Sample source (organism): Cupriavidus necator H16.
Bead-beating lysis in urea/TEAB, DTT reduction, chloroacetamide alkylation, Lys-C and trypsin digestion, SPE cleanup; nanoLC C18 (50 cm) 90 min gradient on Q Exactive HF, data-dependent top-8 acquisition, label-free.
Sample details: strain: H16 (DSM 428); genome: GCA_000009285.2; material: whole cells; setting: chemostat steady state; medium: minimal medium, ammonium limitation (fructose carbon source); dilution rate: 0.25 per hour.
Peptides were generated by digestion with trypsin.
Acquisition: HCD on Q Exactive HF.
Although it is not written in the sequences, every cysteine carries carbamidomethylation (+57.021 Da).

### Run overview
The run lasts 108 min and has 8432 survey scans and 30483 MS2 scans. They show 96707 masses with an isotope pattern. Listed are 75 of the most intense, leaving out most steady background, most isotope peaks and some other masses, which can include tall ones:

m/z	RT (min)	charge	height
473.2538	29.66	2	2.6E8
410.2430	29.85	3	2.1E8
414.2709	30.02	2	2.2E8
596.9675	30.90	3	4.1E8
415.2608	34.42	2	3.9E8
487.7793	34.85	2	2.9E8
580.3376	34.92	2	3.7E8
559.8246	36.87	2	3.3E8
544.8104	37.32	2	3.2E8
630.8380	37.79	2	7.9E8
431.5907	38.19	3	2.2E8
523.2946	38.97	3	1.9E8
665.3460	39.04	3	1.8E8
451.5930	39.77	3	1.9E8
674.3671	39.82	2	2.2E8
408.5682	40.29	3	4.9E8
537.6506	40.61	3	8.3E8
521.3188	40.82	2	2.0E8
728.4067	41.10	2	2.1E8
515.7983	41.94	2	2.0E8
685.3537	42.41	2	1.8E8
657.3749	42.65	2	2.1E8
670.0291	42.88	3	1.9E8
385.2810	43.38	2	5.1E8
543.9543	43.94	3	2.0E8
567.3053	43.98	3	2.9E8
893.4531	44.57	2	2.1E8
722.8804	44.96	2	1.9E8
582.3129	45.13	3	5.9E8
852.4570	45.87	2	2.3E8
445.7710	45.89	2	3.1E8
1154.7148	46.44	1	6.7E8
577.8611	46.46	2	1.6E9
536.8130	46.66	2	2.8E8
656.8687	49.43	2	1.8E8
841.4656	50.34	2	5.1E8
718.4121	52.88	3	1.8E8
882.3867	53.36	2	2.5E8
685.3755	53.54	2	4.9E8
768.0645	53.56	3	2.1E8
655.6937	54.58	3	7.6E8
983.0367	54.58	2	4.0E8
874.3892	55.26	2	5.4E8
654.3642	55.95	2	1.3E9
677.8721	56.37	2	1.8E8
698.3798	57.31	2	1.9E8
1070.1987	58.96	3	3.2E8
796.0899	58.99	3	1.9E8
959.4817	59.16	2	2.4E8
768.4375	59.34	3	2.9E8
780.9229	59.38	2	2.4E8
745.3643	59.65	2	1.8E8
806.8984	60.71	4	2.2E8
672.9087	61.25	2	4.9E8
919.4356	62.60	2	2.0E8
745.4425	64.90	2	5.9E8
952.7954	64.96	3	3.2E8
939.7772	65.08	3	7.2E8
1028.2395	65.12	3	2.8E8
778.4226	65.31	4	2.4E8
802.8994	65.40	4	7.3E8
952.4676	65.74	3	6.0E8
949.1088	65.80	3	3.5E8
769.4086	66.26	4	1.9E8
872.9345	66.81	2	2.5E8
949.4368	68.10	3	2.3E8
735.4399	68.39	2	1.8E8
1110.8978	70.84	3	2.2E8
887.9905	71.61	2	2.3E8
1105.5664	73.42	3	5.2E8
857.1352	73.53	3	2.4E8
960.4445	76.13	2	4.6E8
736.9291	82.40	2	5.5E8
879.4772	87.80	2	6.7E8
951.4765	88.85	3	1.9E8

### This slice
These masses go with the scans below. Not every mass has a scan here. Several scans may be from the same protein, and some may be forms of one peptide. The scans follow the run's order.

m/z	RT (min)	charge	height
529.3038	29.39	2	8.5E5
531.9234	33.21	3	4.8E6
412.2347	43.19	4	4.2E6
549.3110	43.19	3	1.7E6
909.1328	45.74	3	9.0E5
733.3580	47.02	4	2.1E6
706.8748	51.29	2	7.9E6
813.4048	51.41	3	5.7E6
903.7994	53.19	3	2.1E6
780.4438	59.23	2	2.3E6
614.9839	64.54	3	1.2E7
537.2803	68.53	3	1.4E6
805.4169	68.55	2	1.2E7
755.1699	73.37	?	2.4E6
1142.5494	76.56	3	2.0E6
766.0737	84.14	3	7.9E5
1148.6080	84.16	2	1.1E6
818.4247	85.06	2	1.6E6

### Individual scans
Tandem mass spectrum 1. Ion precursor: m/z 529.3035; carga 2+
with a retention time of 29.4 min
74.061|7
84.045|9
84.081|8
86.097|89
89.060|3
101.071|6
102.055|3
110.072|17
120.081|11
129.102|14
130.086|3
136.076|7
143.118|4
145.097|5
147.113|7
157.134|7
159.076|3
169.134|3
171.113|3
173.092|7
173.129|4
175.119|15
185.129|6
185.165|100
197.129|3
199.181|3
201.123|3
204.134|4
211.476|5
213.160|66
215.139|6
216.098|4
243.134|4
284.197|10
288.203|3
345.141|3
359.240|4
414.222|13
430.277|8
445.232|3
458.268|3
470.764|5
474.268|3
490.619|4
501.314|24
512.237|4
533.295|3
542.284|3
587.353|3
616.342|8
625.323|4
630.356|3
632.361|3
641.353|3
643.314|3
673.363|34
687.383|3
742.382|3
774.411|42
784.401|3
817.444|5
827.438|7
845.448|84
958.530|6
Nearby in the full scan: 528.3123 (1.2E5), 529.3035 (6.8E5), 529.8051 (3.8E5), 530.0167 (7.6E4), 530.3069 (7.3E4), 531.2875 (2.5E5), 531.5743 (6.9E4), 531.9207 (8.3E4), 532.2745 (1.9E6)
Ranking:
- VLATGDAAALR	99%
Ion assignments:
| m/z | ion |
|---|---|
| 175.119 | y1 |
| 288.203 | y2 |
| 359.240 | y3 |
| 430.277 | y4 |
| 501.314 | y5 |
| 616.342 | y6 |
| 673.363 | y7 |
| 774.411 | y8 |
| 845.448 | y9 |
| 958.530 | y10 |
| 213.160 | b2 |
| 284.197 | b3 |
| 827.438 | y9-H2O |
| 414.222 | y9-H2O++ |
| 470.764 | y10-H2O++ |
| 185.165 | a2 |
| 145.097 | int AT-CO |
| 157.134 | int LA-CO |
| 159.076 | int TG |
| 173.092 | int AT |
| 185.129 | int LA |
| 345.141 | int ATGD |
| 74.061 | imm. T |
| 86.097 | imm. L/I |

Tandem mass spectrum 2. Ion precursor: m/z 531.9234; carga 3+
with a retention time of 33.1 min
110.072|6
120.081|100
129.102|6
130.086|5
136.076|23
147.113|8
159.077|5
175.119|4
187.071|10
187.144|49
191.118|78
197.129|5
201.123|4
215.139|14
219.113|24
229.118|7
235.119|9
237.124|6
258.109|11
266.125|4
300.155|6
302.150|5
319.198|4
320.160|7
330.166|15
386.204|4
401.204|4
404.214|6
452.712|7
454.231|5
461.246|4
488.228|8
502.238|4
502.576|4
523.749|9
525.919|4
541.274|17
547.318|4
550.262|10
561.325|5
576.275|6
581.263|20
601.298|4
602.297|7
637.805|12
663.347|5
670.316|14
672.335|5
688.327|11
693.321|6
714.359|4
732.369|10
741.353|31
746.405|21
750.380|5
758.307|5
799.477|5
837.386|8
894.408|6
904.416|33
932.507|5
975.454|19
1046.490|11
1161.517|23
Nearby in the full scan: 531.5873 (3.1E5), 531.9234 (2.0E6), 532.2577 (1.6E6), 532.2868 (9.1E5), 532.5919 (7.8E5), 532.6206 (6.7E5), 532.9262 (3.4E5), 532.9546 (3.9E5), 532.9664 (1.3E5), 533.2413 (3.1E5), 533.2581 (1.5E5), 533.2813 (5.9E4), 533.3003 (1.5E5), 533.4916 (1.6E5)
Ranking:
- AFTLDAAYAEHQEK	99%
Ion assignments:
| m/z | ion |
|---|---|
| 147.113 | y1 |
| 404.214 | y3 |
| 541.274 | y4 |
| 670.316 | y5 |
| 741.353 | y6 |
| 904.416 | y7 |
| 452.712 | y7++ |
| 975.454 | y8 |
| 488.228 | y8++ |
| 1046.490 | y9 |
| 523.749 | y9++ |
| 1161.517 | y10 |
| 581.263 | y10++ |
| 637.805 | y11++ |
| 688.327 | y12++ |
| 219.113 | b2 |
| 320.160 | b3 |
| 129.102 | y1-H2O |
| 130.086 | y1-NH3 |
| 386.204 | y3-H2O |
| 302.150 | b3-H2O |
| 601.298 | b6-H2O |
| 672.335 | b7-H2O |
| 191.118 | a2 |
| 525.919 | prec-H2O+++ |
| 159.077 | int DA-CO |
| 187.071 | int DA |
| 187.144 | int TL-CO |
| 197.129 | int TL-H2O |
| 201.123 | int LD-CO |
| 215.139 | int TL |
| 229.118 | int LD |
| 258.109 | int QE |
| 266.125 | int HQ |
| 300.155 | int LDA |
| 330.166 | int TLD |
| 401.204 | int TLDA |
| 110.072 | imm. H |
| 120.081 | imm. F |
| 136.076 | imm. Y |
Further peaks fit a co-eluting peptide: HPSEVLSVGQEITAK, 3+, precursor 532.29. Ions: b2 235.119, y3 319.198, b5 550.262, y5 561.325, b6 663.347, y7 746.405, b7 750.380, y9 932.507

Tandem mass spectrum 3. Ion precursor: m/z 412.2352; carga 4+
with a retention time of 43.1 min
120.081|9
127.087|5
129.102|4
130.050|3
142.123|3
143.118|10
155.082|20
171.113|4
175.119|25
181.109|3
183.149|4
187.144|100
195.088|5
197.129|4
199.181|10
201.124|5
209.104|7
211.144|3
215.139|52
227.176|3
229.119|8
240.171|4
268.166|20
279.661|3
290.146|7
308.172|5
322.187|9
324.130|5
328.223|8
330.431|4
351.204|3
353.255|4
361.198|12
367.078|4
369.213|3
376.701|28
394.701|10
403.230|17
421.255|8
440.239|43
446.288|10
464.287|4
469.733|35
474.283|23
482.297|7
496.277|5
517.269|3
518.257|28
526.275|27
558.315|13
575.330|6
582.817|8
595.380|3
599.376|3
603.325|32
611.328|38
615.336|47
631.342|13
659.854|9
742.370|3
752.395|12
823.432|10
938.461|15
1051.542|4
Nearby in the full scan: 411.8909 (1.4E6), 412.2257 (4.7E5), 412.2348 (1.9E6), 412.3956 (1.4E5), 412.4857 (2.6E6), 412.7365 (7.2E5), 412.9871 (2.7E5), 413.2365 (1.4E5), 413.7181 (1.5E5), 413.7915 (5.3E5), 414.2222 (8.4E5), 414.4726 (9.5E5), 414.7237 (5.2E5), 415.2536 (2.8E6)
Ranking:
- TLLPGLIDAHGHVFR	99%
Ion assignments:
| m/z | ion |
|---|---|
| 175.119 | y1 |
| 322.187 | y2 |
| 421.255 | y3 |
| 558.315 | y4 |
| 279.661 | y4++ |
| 615.336 | y5 |
| 308.172 | y5++ |
| 752.395 | y6 |
| 376.701 | y6++ |
| 823.432 | y7 |
| 938.461 | y8 |
| 469.733 | y8++ |
| 1051.542 | y9 |
| 526.275 | y9++ |
| 582.817 | y10++ |
| 611.328 | y11++ |
| 659.854 | y12++ |
| 440.239 | y12+++ |
| 330.431 | y12++++ |
| 215.139 | b2 |
| 328.223 | b3 |
| 482.297 | b5 |
| 595.380 | b6 |
| 517.269 | y9-H2O++ |
| 197.129 | b2-H2O |
| 464.287 | b5-H2O |
| 187.144 | a2 |
| 127.087 | int PG-CO |
| 143.118 | int GL-CO |
| 155.082 | int PG |
| 171.113 | int GL |
| 181.109 | int AH-CO |
| 183.149 | int LP-CO |
| 195.088 | int HG |
| 199.181 | int LL-CO |
| 201.124 | int ID-CO |
| 209.104 | int AH |
| 211.144 | int LP |
| 227.176 | int LL |
| 229.119 | int ID |
| 268.166 | int LPG |
| 324.130 | int DAH |
| 496.277 | int PGLID |
| 120.081 | imm. F |

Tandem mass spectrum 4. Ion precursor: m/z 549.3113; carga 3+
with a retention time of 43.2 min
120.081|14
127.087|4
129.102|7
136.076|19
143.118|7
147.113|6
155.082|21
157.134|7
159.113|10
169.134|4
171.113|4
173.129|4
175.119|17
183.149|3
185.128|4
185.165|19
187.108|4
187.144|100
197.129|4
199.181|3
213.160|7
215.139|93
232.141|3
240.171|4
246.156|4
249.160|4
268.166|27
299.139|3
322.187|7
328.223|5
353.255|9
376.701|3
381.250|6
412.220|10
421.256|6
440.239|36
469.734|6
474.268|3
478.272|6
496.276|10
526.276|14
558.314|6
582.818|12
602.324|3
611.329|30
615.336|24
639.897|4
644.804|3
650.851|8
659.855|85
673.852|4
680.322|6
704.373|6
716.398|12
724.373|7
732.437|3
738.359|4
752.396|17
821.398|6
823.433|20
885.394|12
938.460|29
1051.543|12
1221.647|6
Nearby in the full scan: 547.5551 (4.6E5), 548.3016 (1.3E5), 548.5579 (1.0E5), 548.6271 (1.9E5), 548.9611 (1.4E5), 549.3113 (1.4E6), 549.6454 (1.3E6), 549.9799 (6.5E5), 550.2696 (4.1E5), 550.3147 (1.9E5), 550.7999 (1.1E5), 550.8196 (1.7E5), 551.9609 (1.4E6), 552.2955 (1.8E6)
The same neutral mass as scan 3, at another charge and at about the same time. Shared peaks include scan 3's y8, y8++, y9, y9++, y10++, y11++, y12++ and y12+++.
Ranking:
- TLLPGLIDAHGHVFR	99%
Ion assignments:
| m/z | ion |
|---|---|
| 175.119 | y1 |
| 322.187 | y2 |
| 421.256 | y3 |
| 558.314 | y4 |
| 615.336 | y5 |
| 752.396 | y6 |
| 376.701 | y6++ |
| 823.433 | y7 |
| 412.220 | y7++ |
| 938.460 | y8 |
| 469.734 | y8++ |
| 1051.543 | y9 |
| 526.276 | y9++ |
| 582.818 | y10++ |
| 1221.647 | y11 |
| 611.329 | y11++ |
| 659.855 | y12++ |
| 440.239 | y12+++ |
| 716.398 | y13++ |
| 215.139 | b2 |
| 328.223 | b3 |
| 602.324 | y11-H2O++ |
| 650.851 | y12-H2O++ |
| 197.129 | b2-H2O |
| 187.144 | a2 |
| 127.087 | int PG-CO |
| 143.118 | int GL-CO |
| 155.082 | int PG |
| 171.113 | int GL |
| 268.166 | int LPG |
| 381.250 | int LLPG |
| 496.276 | int PGLID |
| 120.081 | imm. F |

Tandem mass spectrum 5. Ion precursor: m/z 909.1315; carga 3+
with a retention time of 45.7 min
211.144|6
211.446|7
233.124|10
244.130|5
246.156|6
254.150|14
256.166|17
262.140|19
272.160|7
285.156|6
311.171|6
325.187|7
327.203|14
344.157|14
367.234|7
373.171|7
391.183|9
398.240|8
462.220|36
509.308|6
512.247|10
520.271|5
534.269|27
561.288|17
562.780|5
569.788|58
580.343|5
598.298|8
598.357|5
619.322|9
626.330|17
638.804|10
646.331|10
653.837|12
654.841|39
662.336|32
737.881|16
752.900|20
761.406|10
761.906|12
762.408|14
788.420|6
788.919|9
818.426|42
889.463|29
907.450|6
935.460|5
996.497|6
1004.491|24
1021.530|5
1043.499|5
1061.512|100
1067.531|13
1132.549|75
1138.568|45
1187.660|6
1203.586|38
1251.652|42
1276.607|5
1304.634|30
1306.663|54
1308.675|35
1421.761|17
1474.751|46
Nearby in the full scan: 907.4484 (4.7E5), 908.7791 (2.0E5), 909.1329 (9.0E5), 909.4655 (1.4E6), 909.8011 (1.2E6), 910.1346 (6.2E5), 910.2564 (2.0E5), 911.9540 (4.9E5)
Ranking:
- AALAASLAHM(ox)NALGLTAAGDAGVTVAEDK	99%
Ion assignments:
| m/z | ion |
|---|---|
| 262.140 | y2 |
| 391.183 | y3 |
| 462.220 | y4 |
| 561.288 | y5 |
| 662.336 | y6 |
| 761.406 | y7 |
| 818.426 | y8 |
| 889.463 | y9 |
| 1004.491 | y10 |
| 1061.512 | y11 |
| 1132.549 | y12 |
| 1203.586 | y13 |
| 1304.634 | y14 |
| 1474.751 | y16 |
| 737.881 | y16++ |
| 256.166 | b3 |
| 327.203 | b4 |
| 398.240 | b5 |
| 598.357 | b7 |
| 1067.531 | b11 |
| 534.269 | b11++ |
| 1138.568 | b12 |
| 569.788 | b12++ |
| 1251.652 | b13 |
| 626.330 | b13++ |
| 1308.675 | b14 |
| 654.841 | b14++ |
| 1421.761 | b15 |
| 761.906 | b16++ |
| 244.130 | y2-H2O |
| 373.171 | y3-H2O |
| 1043.499 | y11-H2O |
| 580.343 | b7-H2O |
| 1187.660 | b13-CH4SO |
| 646.331 | b14-NH3++ |
| 752.900 | b16-H2O++ |
| 788.420 | b17-H2O++ |
| 788.919 | b17-NH3++ |
| 254.150 | int ASL-H2O |
| 272.160 | int ASL |
| 762.408 | b16++ isotope |

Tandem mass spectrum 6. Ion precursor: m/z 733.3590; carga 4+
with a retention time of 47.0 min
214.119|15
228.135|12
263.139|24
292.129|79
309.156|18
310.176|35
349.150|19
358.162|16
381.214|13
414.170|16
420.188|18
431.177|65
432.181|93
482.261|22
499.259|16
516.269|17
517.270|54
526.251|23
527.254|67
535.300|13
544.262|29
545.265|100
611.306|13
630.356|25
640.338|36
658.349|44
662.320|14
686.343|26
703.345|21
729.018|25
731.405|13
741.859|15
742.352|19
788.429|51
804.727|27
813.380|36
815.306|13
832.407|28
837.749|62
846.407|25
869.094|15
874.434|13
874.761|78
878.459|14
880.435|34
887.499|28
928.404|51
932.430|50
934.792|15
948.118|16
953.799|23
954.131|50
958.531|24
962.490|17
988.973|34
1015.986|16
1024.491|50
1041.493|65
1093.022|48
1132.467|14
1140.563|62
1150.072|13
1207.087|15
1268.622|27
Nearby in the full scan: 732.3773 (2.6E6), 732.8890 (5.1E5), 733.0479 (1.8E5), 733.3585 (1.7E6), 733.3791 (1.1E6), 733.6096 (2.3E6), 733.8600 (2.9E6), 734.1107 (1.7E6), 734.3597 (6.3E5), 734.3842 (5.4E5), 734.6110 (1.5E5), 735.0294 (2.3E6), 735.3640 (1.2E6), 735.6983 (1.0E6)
Ranking:
- AGYQVNIHAIGDATNHQVLDAMETAYK	99%
Ion assignments:
| m/z | ion |
|---|---|
| 310.176 | y2 |
| 381.214 | y3 |
| 482.261 | y4 |
| 611.306 | y5 |
| 742.352 | y6 |
| 813.380 | y7 |
| 928.404 | y8 |
| 1041.493 | y9 |
| 1140.563 | y10 |
| 1268.622 | y11 |
| 703.345 | y12++ |
| 846.407 | y15++ |
| 932.430 | y17++ |
| 988.973 | y18++ |
| 1024.491 | y19++ |
| 1093.022 | y20++ |
| 729.018 | y20+++ |
| 804.727 | y22+++ |
| 837.749 | y23+++ |
| 880.435 | y24+++ |
| 934.792 | y25+++ |
| 953.799 | y26+++ |
| 292.129 | b3 |
| 420.188 | b4 |
| 1015.986 | y19-NH3++ |
| 214.119 | int VN |
| 228.135 | int QV |
| 349.150 | int GYQ |
| 954.131 | y26+++ isotope |

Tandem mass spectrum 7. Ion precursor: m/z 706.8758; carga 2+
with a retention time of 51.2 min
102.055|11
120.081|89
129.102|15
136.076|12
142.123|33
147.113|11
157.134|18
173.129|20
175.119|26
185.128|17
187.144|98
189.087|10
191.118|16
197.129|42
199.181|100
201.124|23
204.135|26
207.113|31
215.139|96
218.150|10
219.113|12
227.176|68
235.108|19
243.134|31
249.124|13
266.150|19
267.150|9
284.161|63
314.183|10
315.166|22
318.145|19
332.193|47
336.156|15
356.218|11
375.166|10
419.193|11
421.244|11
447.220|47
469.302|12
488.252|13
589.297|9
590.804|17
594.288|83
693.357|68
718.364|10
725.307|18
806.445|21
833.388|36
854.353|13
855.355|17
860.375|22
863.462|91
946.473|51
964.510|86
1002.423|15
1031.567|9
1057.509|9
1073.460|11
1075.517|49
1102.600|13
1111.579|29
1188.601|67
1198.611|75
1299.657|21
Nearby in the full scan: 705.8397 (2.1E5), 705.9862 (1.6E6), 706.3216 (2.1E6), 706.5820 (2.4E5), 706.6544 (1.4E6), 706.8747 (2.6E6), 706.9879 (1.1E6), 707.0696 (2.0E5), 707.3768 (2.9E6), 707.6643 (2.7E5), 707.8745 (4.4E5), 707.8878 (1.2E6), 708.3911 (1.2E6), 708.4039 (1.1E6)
Ranking:
- ITSFTGLVFDQGK	99%
Ion assignments:
| m/z | ion |
|---|---|
| 147.113 | y1 |
| 204.135 | y2 |
| 332.193 | y3 |
| 447.220 | y4 |
| 594.288 | y5 |
| 693.357 | y6 |
| 806.445 | y7 |
| 863.462 | y8 |
| 964.510 | y9 |
| 1111.579 | y10 |
| 1198.611 | y11 |
| 1299.657 | y12 |
| 215.139 | b2 |
| 129.102 | y1-H2O |
| 314.183 | y3-H2O |
| 315.166 | y3-NH3 |
| 590.804 | y11-H2O++ |
| 197.129 | b2-H2O |
| 284.161 | b3-H2O |
| 589.297 | b6-H2O |
| 187.144 | a2 |
| 189.087 | int TS |
| 207.113 | int SF-CO |
| 235.108 | int SF |
| 249.124 | int FT |
| 318.145 | int TSF-H2O |
| 336.156 | int TSF |
| 120.081 | imm. F |

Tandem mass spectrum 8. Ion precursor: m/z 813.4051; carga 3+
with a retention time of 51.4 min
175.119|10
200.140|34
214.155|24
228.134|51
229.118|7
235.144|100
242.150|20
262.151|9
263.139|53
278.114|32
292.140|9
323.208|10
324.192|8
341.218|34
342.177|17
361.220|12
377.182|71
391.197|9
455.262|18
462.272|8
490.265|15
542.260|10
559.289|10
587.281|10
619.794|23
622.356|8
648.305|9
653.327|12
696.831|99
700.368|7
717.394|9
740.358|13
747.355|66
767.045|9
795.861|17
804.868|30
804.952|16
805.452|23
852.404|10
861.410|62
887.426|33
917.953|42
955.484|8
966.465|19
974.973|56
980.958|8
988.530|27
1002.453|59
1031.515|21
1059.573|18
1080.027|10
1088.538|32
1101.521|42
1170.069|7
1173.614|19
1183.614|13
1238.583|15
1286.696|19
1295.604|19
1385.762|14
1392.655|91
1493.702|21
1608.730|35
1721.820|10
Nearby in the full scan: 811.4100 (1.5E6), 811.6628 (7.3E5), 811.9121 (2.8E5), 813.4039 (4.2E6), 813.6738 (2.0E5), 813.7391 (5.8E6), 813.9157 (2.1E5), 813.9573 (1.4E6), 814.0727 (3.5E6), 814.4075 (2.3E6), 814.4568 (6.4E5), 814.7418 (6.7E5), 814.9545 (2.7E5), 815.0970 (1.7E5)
Ranking:
- VYNLNLIDTPGHVDFSYEVSR	99%
Ion assignments:
| m/z | ion |
|---|---|
| 175.119 | y1 |
| 262.151 | y2 |
| 361.220 | y3 |
| 653.327 | y5 |
| 740.358 | y6 |
| 887.426 | y7 |
| 1002.453 | y8 |
| 1101.521 | y9 |
| 1238.583 | y10 |
| 619.794 | y10++ |
| 1295.604 | y11 |
| 648.305 | y11++ |
| 1392.655 | y12 |
| 696.831 | y12++ |
| 1493.702 | y13 |
| 747.355 | y13++ |
| 1608.730 | y14 |
| 804.868 | y14++ |
| 1721.820 | y15 |
| 861.410 | y15++ |
| 917.953 | y16++ |
| 1031.515 | y18++ |
| 1088.538 | y19++ |
| 1170.069 | y20++ |
| 263.139 | b2 |
| 377.182 | b3 |
| 490.265 | b4 |
| 717.394 | b6 |
| 974.973 | b17++ |
| 542.260 | y9-H2O++ |
| 795.861 | y14-H2O++ |
| 852.404 | y15-H2O++ |
| 587.281 | b5-NH3 |
| 700.368 | b6-NH3 |
| 966.465 | b17-NH3++ |
| 1080.027 | b19-H2O++ |
| 235.144 | a2 |
| 462.272 | a4 |
| 200.140 | int NL-CO |
| 228.134 | int NL |
| 229.118 | int ID |
| 278.114 | int YN |
| 292.140 | int PGH |
| 342.177 | int NLN |
| 391.197 | int YNL |
| 455.262 | int NLNL |
Further peaks fit a co-eluting peptide: QIVLNAGEEASVVVAK, 2+, precursor 813.96. Ions: b2 242.150, b3 341.218, y10 988.530, y11 1059.573, y12 1173.614, y13 1286.696, y14 1385.762

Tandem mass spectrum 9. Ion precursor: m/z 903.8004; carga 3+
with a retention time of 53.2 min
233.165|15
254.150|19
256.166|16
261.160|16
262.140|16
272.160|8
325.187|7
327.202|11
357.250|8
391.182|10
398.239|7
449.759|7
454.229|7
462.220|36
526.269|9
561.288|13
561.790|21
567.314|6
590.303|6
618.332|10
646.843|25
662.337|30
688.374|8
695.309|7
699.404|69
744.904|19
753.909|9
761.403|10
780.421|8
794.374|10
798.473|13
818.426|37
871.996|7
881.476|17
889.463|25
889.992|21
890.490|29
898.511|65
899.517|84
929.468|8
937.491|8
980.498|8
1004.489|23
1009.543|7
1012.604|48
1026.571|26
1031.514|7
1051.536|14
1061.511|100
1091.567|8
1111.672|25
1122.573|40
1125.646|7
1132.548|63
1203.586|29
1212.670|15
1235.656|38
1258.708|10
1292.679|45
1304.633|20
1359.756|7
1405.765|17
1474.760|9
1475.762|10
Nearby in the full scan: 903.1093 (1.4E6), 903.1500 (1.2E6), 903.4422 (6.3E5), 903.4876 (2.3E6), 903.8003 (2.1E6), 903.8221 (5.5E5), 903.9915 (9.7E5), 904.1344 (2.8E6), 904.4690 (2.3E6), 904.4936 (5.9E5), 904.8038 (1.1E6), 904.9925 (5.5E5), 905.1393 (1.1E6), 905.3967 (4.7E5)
Against scan 5, this peptide measures about 15.99 Da lighter. Recurring here: scan 5's y7, y8, y9, y10, y11, y12, y13 and y14. Moved by the same mass, divided by the ion's charge: scan 5's b11 to 1051.536, b11++ to 526.269, b12 to 1122.573, b12++ to 561.790, b13 to 1235.656.
Ranking:
- AALAASLAHMNALGLTAAGDAGVTVAEDK	99%
Ion assignments:
| m/z | ion |
|---|---|
| 262.140 | y2 |
| 391.182 | y3 |
| 462.220 | y4 |
| 561.288 | y5 |
| 662.337 | y6 |
| 761.403 | y7 |
| 818.426 | y8 |
| 889.463 | y9 |
| 1004.489 | y10 |
| 1061.511 | y11 |
| 1132.548 | y12 |
| 1203.586 | y13 |
| 1304.633 | y14 |
| 256.166 | b3 |
| 327.202 | b4 |
| 398.239 | b5 |
| 937.491 | b10 |
| 1051.536 | b11 |
| 526.269 | b11++ |
| 1122.573 | b12 |
| 561.790 | b12++ |
| 1235.656 | b13 |
| 618.332 | b13++ |
| 1292.679 | b14 |
| 646.843 | b14++ |
| 1405.765 | b15 |
| 753.909 | b16++ |
| 744.904 | b16-H2O++ |
| 780.421 | b17-H2O++ |
| 254.150 | int ASL-H2O |
| 272.160 | int ASL |
Further peaks fit a co-eluting peptide: LFADTM(ox)VITVPASSPIK, 2+, precursor 903.49. Ions: b2 261.160, y3 357.250, b6 695.309, y7 699.404, b7 794.374, y8 798.473, y9 899.517, y10 1012.604, y11 1111.672, y12 1258.708, y13 1359.756

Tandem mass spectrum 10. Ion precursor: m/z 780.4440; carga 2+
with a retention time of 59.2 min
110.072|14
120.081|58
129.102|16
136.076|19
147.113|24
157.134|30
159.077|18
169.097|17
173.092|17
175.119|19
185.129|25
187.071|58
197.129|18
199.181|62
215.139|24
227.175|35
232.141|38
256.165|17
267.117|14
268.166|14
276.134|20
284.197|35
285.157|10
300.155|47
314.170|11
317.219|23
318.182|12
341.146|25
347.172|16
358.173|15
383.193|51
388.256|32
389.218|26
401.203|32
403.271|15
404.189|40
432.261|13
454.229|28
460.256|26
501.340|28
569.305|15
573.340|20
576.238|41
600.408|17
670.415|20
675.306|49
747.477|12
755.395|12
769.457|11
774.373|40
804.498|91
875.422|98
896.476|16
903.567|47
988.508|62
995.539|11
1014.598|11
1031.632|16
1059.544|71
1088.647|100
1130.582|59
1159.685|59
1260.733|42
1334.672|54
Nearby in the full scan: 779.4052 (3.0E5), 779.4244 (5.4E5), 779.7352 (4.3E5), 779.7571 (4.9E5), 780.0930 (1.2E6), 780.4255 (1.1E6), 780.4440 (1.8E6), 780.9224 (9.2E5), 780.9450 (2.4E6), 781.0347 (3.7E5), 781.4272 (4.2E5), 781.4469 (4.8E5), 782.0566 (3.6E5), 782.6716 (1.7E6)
Ranking:
- DALTAGQVGFVIAGIK	99%
Ion assignments:
| m/z | ion |
|---|---|
| 147.113 | y1 |
| 317.219 | y3 |
| 388.256 | y4 |
| 501.340 | y5 |
| 600.408 | y6 |
| 747.477 | y7 |
| 804.498 | y8 |
| 903.567 | y9 |
| 1031.632 | y10 |
| 1088.647 | y11 |
| 1159.685 | y12 |
| 1260.733 | y13 |
| 187.071 | b2 |
| 300.155 | b3 |
| 401.203 | b4 |
| 1059.544 | b11 |
| 129.102 | y1-H2O |
| 1014.598 | y10-NH3 |
| 383.193 | b4-H2O |
| 454.229 | b5-H2O |
| 159.077 | a2 |
| 157.134 | int AL-CO |
| 173.092 | int TA |
| 185.129 | int AL |
| 197.129 | int LT-H2O |
| 215.139 | int LT |
| 285.157 | int GQV |
| 358.173 | int TAGQ |
| 120.081 | imm. F |
Further peaks fit a co-eluting peptide: ILGFAALTVVGDGDGR, 2+, precursor 780.92. Ions: y1 175.119, b2 227.175, y2 232.141, b3 284.197, y4 404.189, b6 573.340, y6 576.238, y7 675.306, y8 774.373, y9 875.422, y10 988.508, y12 1130.582, y14 1334.672

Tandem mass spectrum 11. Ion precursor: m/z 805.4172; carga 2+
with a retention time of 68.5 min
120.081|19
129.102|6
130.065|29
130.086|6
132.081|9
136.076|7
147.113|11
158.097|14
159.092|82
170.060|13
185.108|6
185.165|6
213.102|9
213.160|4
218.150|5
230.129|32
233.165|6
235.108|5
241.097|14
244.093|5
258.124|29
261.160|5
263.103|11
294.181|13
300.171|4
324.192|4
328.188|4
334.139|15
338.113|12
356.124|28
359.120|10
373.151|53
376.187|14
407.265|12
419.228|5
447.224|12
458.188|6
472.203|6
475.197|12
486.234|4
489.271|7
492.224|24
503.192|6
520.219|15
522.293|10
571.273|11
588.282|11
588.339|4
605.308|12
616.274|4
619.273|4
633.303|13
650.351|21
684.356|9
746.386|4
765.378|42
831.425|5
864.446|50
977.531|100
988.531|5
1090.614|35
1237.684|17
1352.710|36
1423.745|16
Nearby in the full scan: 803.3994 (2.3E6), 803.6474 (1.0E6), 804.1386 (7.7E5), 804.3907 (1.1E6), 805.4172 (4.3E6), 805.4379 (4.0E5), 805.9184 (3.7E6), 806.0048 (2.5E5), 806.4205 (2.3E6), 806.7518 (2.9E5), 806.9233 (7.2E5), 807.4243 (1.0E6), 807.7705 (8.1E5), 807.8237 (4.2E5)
Ranking:
- WADFILVDQDLFK	99%
Ion assignments:
| m/z | ion |
|---|---|
| 147.113 | y1 |
| 294.181 | y2 |
| 407.265 | y3 |
| 522.293 | y4 |
| 650.351 | y5 |
| 765.378 | y6 |
| 864.446 | y7 |
| 977.531 | y8 |
| 489.271 | y8++ |
| 1090.614 | y9 |
| 1237.684 | y10 |
| 1352.710 | y11 |
| 1423.745 | y12 |
| 258.124 | b2 |
| 373.151 | b3 |
| 520.219 | b4 |
| 633.303 | b5 |
| 746.386 | b6 |
| 129.102 | y1-H2O |
| 130.086 | y1-NH3 |
| 230.129 | a2 |
| 492.224 | a4 |
| 605.308 | a5 |
| 185.165 | int LV-CO |
| 213.160 | int LV |
| 233.165 | int FI-CO |
| 235.108 | int DF-CO |
| 244.093 | int DQ |
| 261.160 | int FI |
| 263.103 | int DF |
| 328.188 | int LVD |
| 334.139 | int ADF |
| 359.120 | int DQD |
| 376.187 | int DFI |
| 447.224 | int ADFI |
| 458.188 | int VDQD |
| 472.203 | int DQDL |
| 120.081 | imm. F |
| 159.092 | imm. W |

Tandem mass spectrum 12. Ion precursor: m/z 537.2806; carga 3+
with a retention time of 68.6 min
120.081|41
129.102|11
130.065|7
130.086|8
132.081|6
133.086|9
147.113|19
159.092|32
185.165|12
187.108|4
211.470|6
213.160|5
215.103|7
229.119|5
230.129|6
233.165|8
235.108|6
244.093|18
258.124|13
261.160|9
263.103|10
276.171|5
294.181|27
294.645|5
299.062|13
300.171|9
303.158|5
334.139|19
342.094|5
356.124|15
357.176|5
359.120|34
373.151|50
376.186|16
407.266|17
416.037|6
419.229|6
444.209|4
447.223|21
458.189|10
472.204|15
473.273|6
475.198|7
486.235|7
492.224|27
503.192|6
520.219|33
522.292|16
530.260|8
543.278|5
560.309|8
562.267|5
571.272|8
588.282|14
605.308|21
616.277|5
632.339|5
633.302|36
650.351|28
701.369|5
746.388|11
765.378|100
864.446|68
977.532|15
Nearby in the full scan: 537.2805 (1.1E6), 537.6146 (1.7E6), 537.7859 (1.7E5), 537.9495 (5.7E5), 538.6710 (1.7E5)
The same neutral mass as scan 11, at another charge and at about the same time. The peaks in common include that scan's y1, y2, y3, y4, y5, y6, y7 and y8.
Ranking:
- WADFILVDQDLFK	99%
Ion assignments:
| m/z | ion |
|---|---|
| 147.113 | y1 |
| 294.181 | y2 |
| 407.266 | y3 |
| 522.292 | y4 |
| 650.351 | y5 |
| 765.378 | y6 |
| 864.446 | y7 |
| 977.532 | y8 |
| 258.124 | b2 |
| 373.151 | b3 |
| 520.219 | b4 |
| 633.302 | b5 |
| 746.388 | b6 |
| 129.102 | y1-H2O |
| 130.086 | y1-NH3 |
| 276.171 | y2-H2O |
| 632.339 | y5-H2O |
| 230.129 | a2 |
| 492.224 | a4 |
| 605.308 | a5 |
| 185.165 | int LV-CO |
| 187.108 | int VD-CO |
| 213.160 | int LV |
| 215.103 | int VD |
| 229.119 | int DL |
| 233.165 | int FI-CO |
| 235.108 | int DF-CO |
| 244.093 | int DQ |
| 261.160 | int FI |
| 263.103 | int DF |
| 334.139 | int ADF |
| 357.176 | int QDL |
| 359.120 | int DQD |
| 376.186 | int DFI |
| 447.223 | int ADFI |
| 458.189 | int VDQD |
| 472.204 | int DQDL |
| 120.081 | imm. F |
| 159.092 | imm. W |

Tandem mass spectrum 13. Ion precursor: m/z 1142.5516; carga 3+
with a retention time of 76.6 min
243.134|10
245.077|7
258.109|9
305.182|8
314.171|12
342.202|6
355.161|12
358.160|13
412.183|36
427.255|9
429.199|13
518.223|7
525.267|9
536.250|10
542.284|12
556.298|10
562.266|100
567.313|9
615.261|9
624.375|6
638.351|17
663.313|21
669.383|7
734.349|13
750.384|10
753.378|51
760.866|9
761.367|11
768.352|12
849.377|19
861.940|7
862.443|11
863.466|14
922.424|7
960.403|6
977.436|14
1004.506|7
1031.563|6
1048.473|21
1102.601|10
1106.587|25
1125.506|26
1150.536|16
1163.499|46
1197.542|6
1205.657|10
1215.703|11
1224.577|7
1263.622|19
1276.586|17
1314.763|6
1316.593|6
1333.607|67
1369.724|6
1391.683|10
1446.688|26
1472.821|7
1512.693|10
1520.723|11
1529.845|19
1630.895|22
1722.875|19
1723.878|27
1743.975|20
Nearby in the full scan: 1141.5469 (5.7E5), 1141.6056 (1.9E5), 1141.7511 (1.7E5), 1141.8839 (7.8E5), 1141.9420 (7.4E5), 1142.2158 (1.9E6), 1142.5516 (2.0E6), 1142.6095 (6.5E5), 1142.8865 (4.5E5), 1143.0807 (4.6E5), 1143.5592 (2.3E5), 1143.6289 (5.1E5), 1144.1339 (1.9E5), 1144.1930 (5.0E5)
Ranking:
- IDLPQADPDNAIQEIEDVIGIDAQDATPCSAK as its M+3 isotope	99%
Ion assignments:
| m/z | ion |
|---|---|
| 305.182 | y3 |
| 562.266 | y5 |
| 663.313 | y6 |
| 734.349 | y7 |
| 849.377 | y8 |
| 977.436 | y9 |
| 1048.473 | y10 |
| 1163.499 | y11 |
| 1276.586 | y12 |
| 1333.607 | y13 |
| 1446.688 | y14 |
| 342.202 | b3 |
| 567.313 | b5 |
| 638.351 | b6 |
| 753.378 | b7 |
| 1150.536 | b11 |
| 1263.622 | b12 |
| 1391.683 | b13 |
| 1520.723 | b14 |
| 960.403 | y9-NH3 |
| 243.134 | int EI |
| 245.077 | int ED |
| 258.109 | int QE |
| 358.160 | int IED |
| 412.183 | int PQAD |

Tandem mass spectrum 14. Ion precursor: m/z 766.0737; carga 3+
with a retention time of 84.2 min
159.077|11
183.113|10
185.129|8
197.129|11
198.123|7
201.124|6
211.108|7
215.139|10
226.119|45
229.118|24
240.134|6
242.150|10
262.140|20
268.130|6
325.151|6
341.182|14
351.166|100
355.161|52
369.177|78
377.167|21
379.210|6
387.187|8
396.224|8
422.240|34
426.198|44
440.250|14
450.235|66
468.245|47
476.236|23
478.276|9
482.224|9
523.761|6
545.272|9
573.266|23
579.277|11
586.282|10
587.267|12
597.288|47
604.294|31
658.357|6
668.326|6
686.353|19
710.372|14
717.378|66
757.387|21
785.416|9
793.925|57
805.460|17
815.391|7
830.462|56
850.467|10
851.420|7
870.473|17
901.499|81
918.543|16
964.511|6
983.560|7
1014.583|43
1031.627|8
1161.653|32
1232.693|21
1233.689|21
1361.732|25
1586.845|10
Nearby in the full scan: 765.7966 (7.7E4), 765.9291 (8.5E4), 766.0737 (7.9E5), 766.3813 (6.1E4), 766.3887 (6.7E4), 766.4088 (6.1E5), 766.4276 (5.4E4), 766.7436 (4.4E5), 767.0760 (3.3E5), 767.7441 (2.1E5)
Ranking:
- (pyro)-QVGTVEIPQEAFLAILQVDDK	99%
Ion assignments:
| m/z | ion |
|---|---|
| 262.140 | y2 |
| 377.167 | y3 |
| 476.236 | y4 |
| 604.294 | y5 |
| 717.378 | y6 |
| 830.462 | y7 |
| 901.499 | y8 |
| 1014.583 | y9 |
| 1161.653 | y10 |
| 1232.693 | y11 |
| 1361.732 | y12 |
| 1586.845 | y14 |
| 793.925 | y14++ |
| 850.467 | y15++ |
| 211.108 | b2 |
| 268.130 | b3 |
| 369.177 | b4 |
| 468.245 | b5 |
| 597.288 | b6 |
| 710.372 | b7 |
| 586.282 | y5-H2O |
| 587.267 | y5-NH3 |
| 785.416 | y14-NH3++ |
| 351.166 | b4-H2O |
| 450.235 | b5-H2O |
| 579.277 | b6-H2O |
| 183.113 | a2 |
| 240.134 | a3 |
| 341.182 | a4 |
| 440.250 | a5 |
| 159.077 | int GT |
| 185.129 | int LA |
| 198.123 | int PQ-CO |
| 201.124 | int TV |
| 226.119 | int PQ |
| 229.118 | int VE |
| 242.150 | int LQ |
| 355.161 | int PQE |
| 387.187 | int GTVE |
| 426.198 | int PQEA |
| 573.266 | int PQEAF |
| 686.353 | int PQEAFL |
| 1233.689 | y11 isotope |

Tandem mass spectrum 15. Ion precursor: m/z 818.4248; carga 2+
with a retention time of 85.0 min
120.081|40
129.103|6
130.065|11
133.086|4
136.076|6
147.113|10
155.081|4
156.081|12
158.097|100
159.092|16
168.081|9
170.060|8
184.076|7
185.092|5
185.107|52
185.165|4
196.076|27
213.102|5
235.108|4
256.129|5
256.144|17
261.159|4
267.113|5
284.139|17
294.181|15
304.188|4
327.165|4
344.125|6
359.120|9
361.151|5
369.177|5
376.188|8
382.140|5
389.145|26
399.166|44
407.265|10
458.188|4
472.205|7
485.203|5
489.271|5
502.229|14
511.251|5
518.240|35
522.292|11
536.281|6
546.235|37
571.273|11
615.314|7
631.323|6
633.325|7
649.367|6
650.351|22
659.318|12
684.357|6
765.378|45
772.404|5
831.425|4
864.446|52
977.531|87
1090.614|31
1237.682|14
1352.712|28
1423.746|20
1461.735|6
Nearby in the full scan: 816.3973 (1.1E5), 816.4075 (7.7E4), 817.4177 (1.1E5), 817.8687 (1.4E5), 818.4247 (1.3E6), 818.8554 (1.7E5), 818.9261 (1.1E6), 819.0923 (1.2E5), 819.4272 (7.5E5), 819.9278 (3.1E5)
Compared with scan 12, this peptide measures about 26.02 Da heavier. Shared peaks include that scan's y1, y2, y3, y4, y5, y6, y7 and y8. Shifted by that mass: that scan's b2 to 284.139, b3 to 399.166, b4 to 546.235, b5 to 659.318, b6 to 772.404.
Ranking:
- (+26)-WADFILVDQDLFK	75%
- other	25%
Ion assignments:
| m/z | ion |
|---|---|
| 147.113 | y1 |
| 294.181 | y2 |
| 407.265 | y3 |
| 522.292 | y4 |
| 650.351 | y5 |
| 765.378 | y6 |
| 864.446 | y7 |
| 977.531 | y8 |
| 489.271 | y8++ |
| 1090.614 | y9 |
| 1237.682 | y10 |
| 1352.712 | y11 |
| 1423.746 | y12 |
| 213.102 | b1 |
| 284.139 | b2 |
| 399.166 | b3 |
| 546.235 | b4 |
| 659.318 | b5 |
| 772.404 | b6 |
| 129.103 | y1-H2O |
| 633.325 | y5-NH3 |
| 185.107 | a1 |
| 256.144 | a2 |
| 518.240 | a4 |
| 631.323 | a5 |
| 261.159 | int FI |
| 359.120 | int DQD |
| 376.188 | int DFI |
| 458.188 | int VDQD |
| 472.205 | int DQDL |
| 120.081 | imm. F |
| 159.092 | imm. W |

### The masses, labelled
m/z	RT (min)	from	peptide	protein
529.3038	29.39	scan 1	VLATGDAAALR	Amidohydrolase (A0AAF1D4P8)
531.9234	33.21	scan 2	AFTLDAAYAEHQEK	Amidohydrolase (A0AAF1D4P8)
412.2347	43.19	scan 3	TLLPGLIDAHGHVFR	Amidohydrolase (A0AAF1D4P8)
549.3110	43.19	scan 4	TLLPGLIDAHGHVFR	Amidohydrolase (A0AAF1D4P8)
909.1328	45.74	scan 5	AALAASLAHM(ox)NALGLTAAGDAGVTVAEDK	Amidohydrolase (A0AAF1D4P8)
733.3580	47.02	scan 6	AGYQVNIHAIGDATNHQVLDAMETAYK	Amidohydrolase (A0AAF1D4P8)
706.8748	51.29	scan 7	ITSFTGLVFDQGK	Amidohydrolase (A0AAF1D4P8)
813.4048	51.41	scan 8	VYNLNLIDTPGHVDFSYEVSR	lepA
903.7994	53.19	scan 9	AALAASLAHMNALGLTAAGDAGVTVAEDK	Amidohydrolase (A0AAF1D4P8)
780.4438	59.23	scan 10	DALTAGQVGFVIAGIK	lepA
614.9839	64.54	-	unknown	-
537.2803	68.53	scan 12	WADFILVDQDLFK	Amidohydrolase (A0AAF1D4P8)
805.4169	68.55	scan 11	WADFILVDQDLFK	Amidohydrolase (A0AAF1D4P8)
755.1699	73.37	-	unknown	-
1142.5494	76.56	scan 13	IDLPQADPDNAIQEIEDVIGIDAQDATPCSAK as its M+3 isotope	lepA
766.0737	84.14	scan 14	(pyro)-QVGTVEIPQEAFLAILQVDDK	lepA
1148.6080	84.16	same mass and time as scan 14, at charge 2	(pyro)-QVGTVEIPQEAFLAILQVDDK	lepA
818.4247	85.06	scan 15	(+26)-WADFILVDQDLFK (uncertain)	Amidohydrolase (A0AAF1D4P8), if the peptide is right

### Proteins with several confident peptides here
- Scans 1, 2, 3, 4, 5, 6, 7, 9, 11 and 12: 7 peptides of Amidohydrolase (E6A55_31655, A0AAF1D4P8). These scans cover residues 42-65, 80-94, 228-256, 350-376, 495-508 and 518-530 of its 558 residues. Scan 15 may belong here too.
- Scans 8, 10, 13 and 14: 4 peptides of Elongation factor 4 (lepA, Q0K8N0). These scans cover residues 70-90, 133-164, 248-263 and 577-597 of its 597 residues.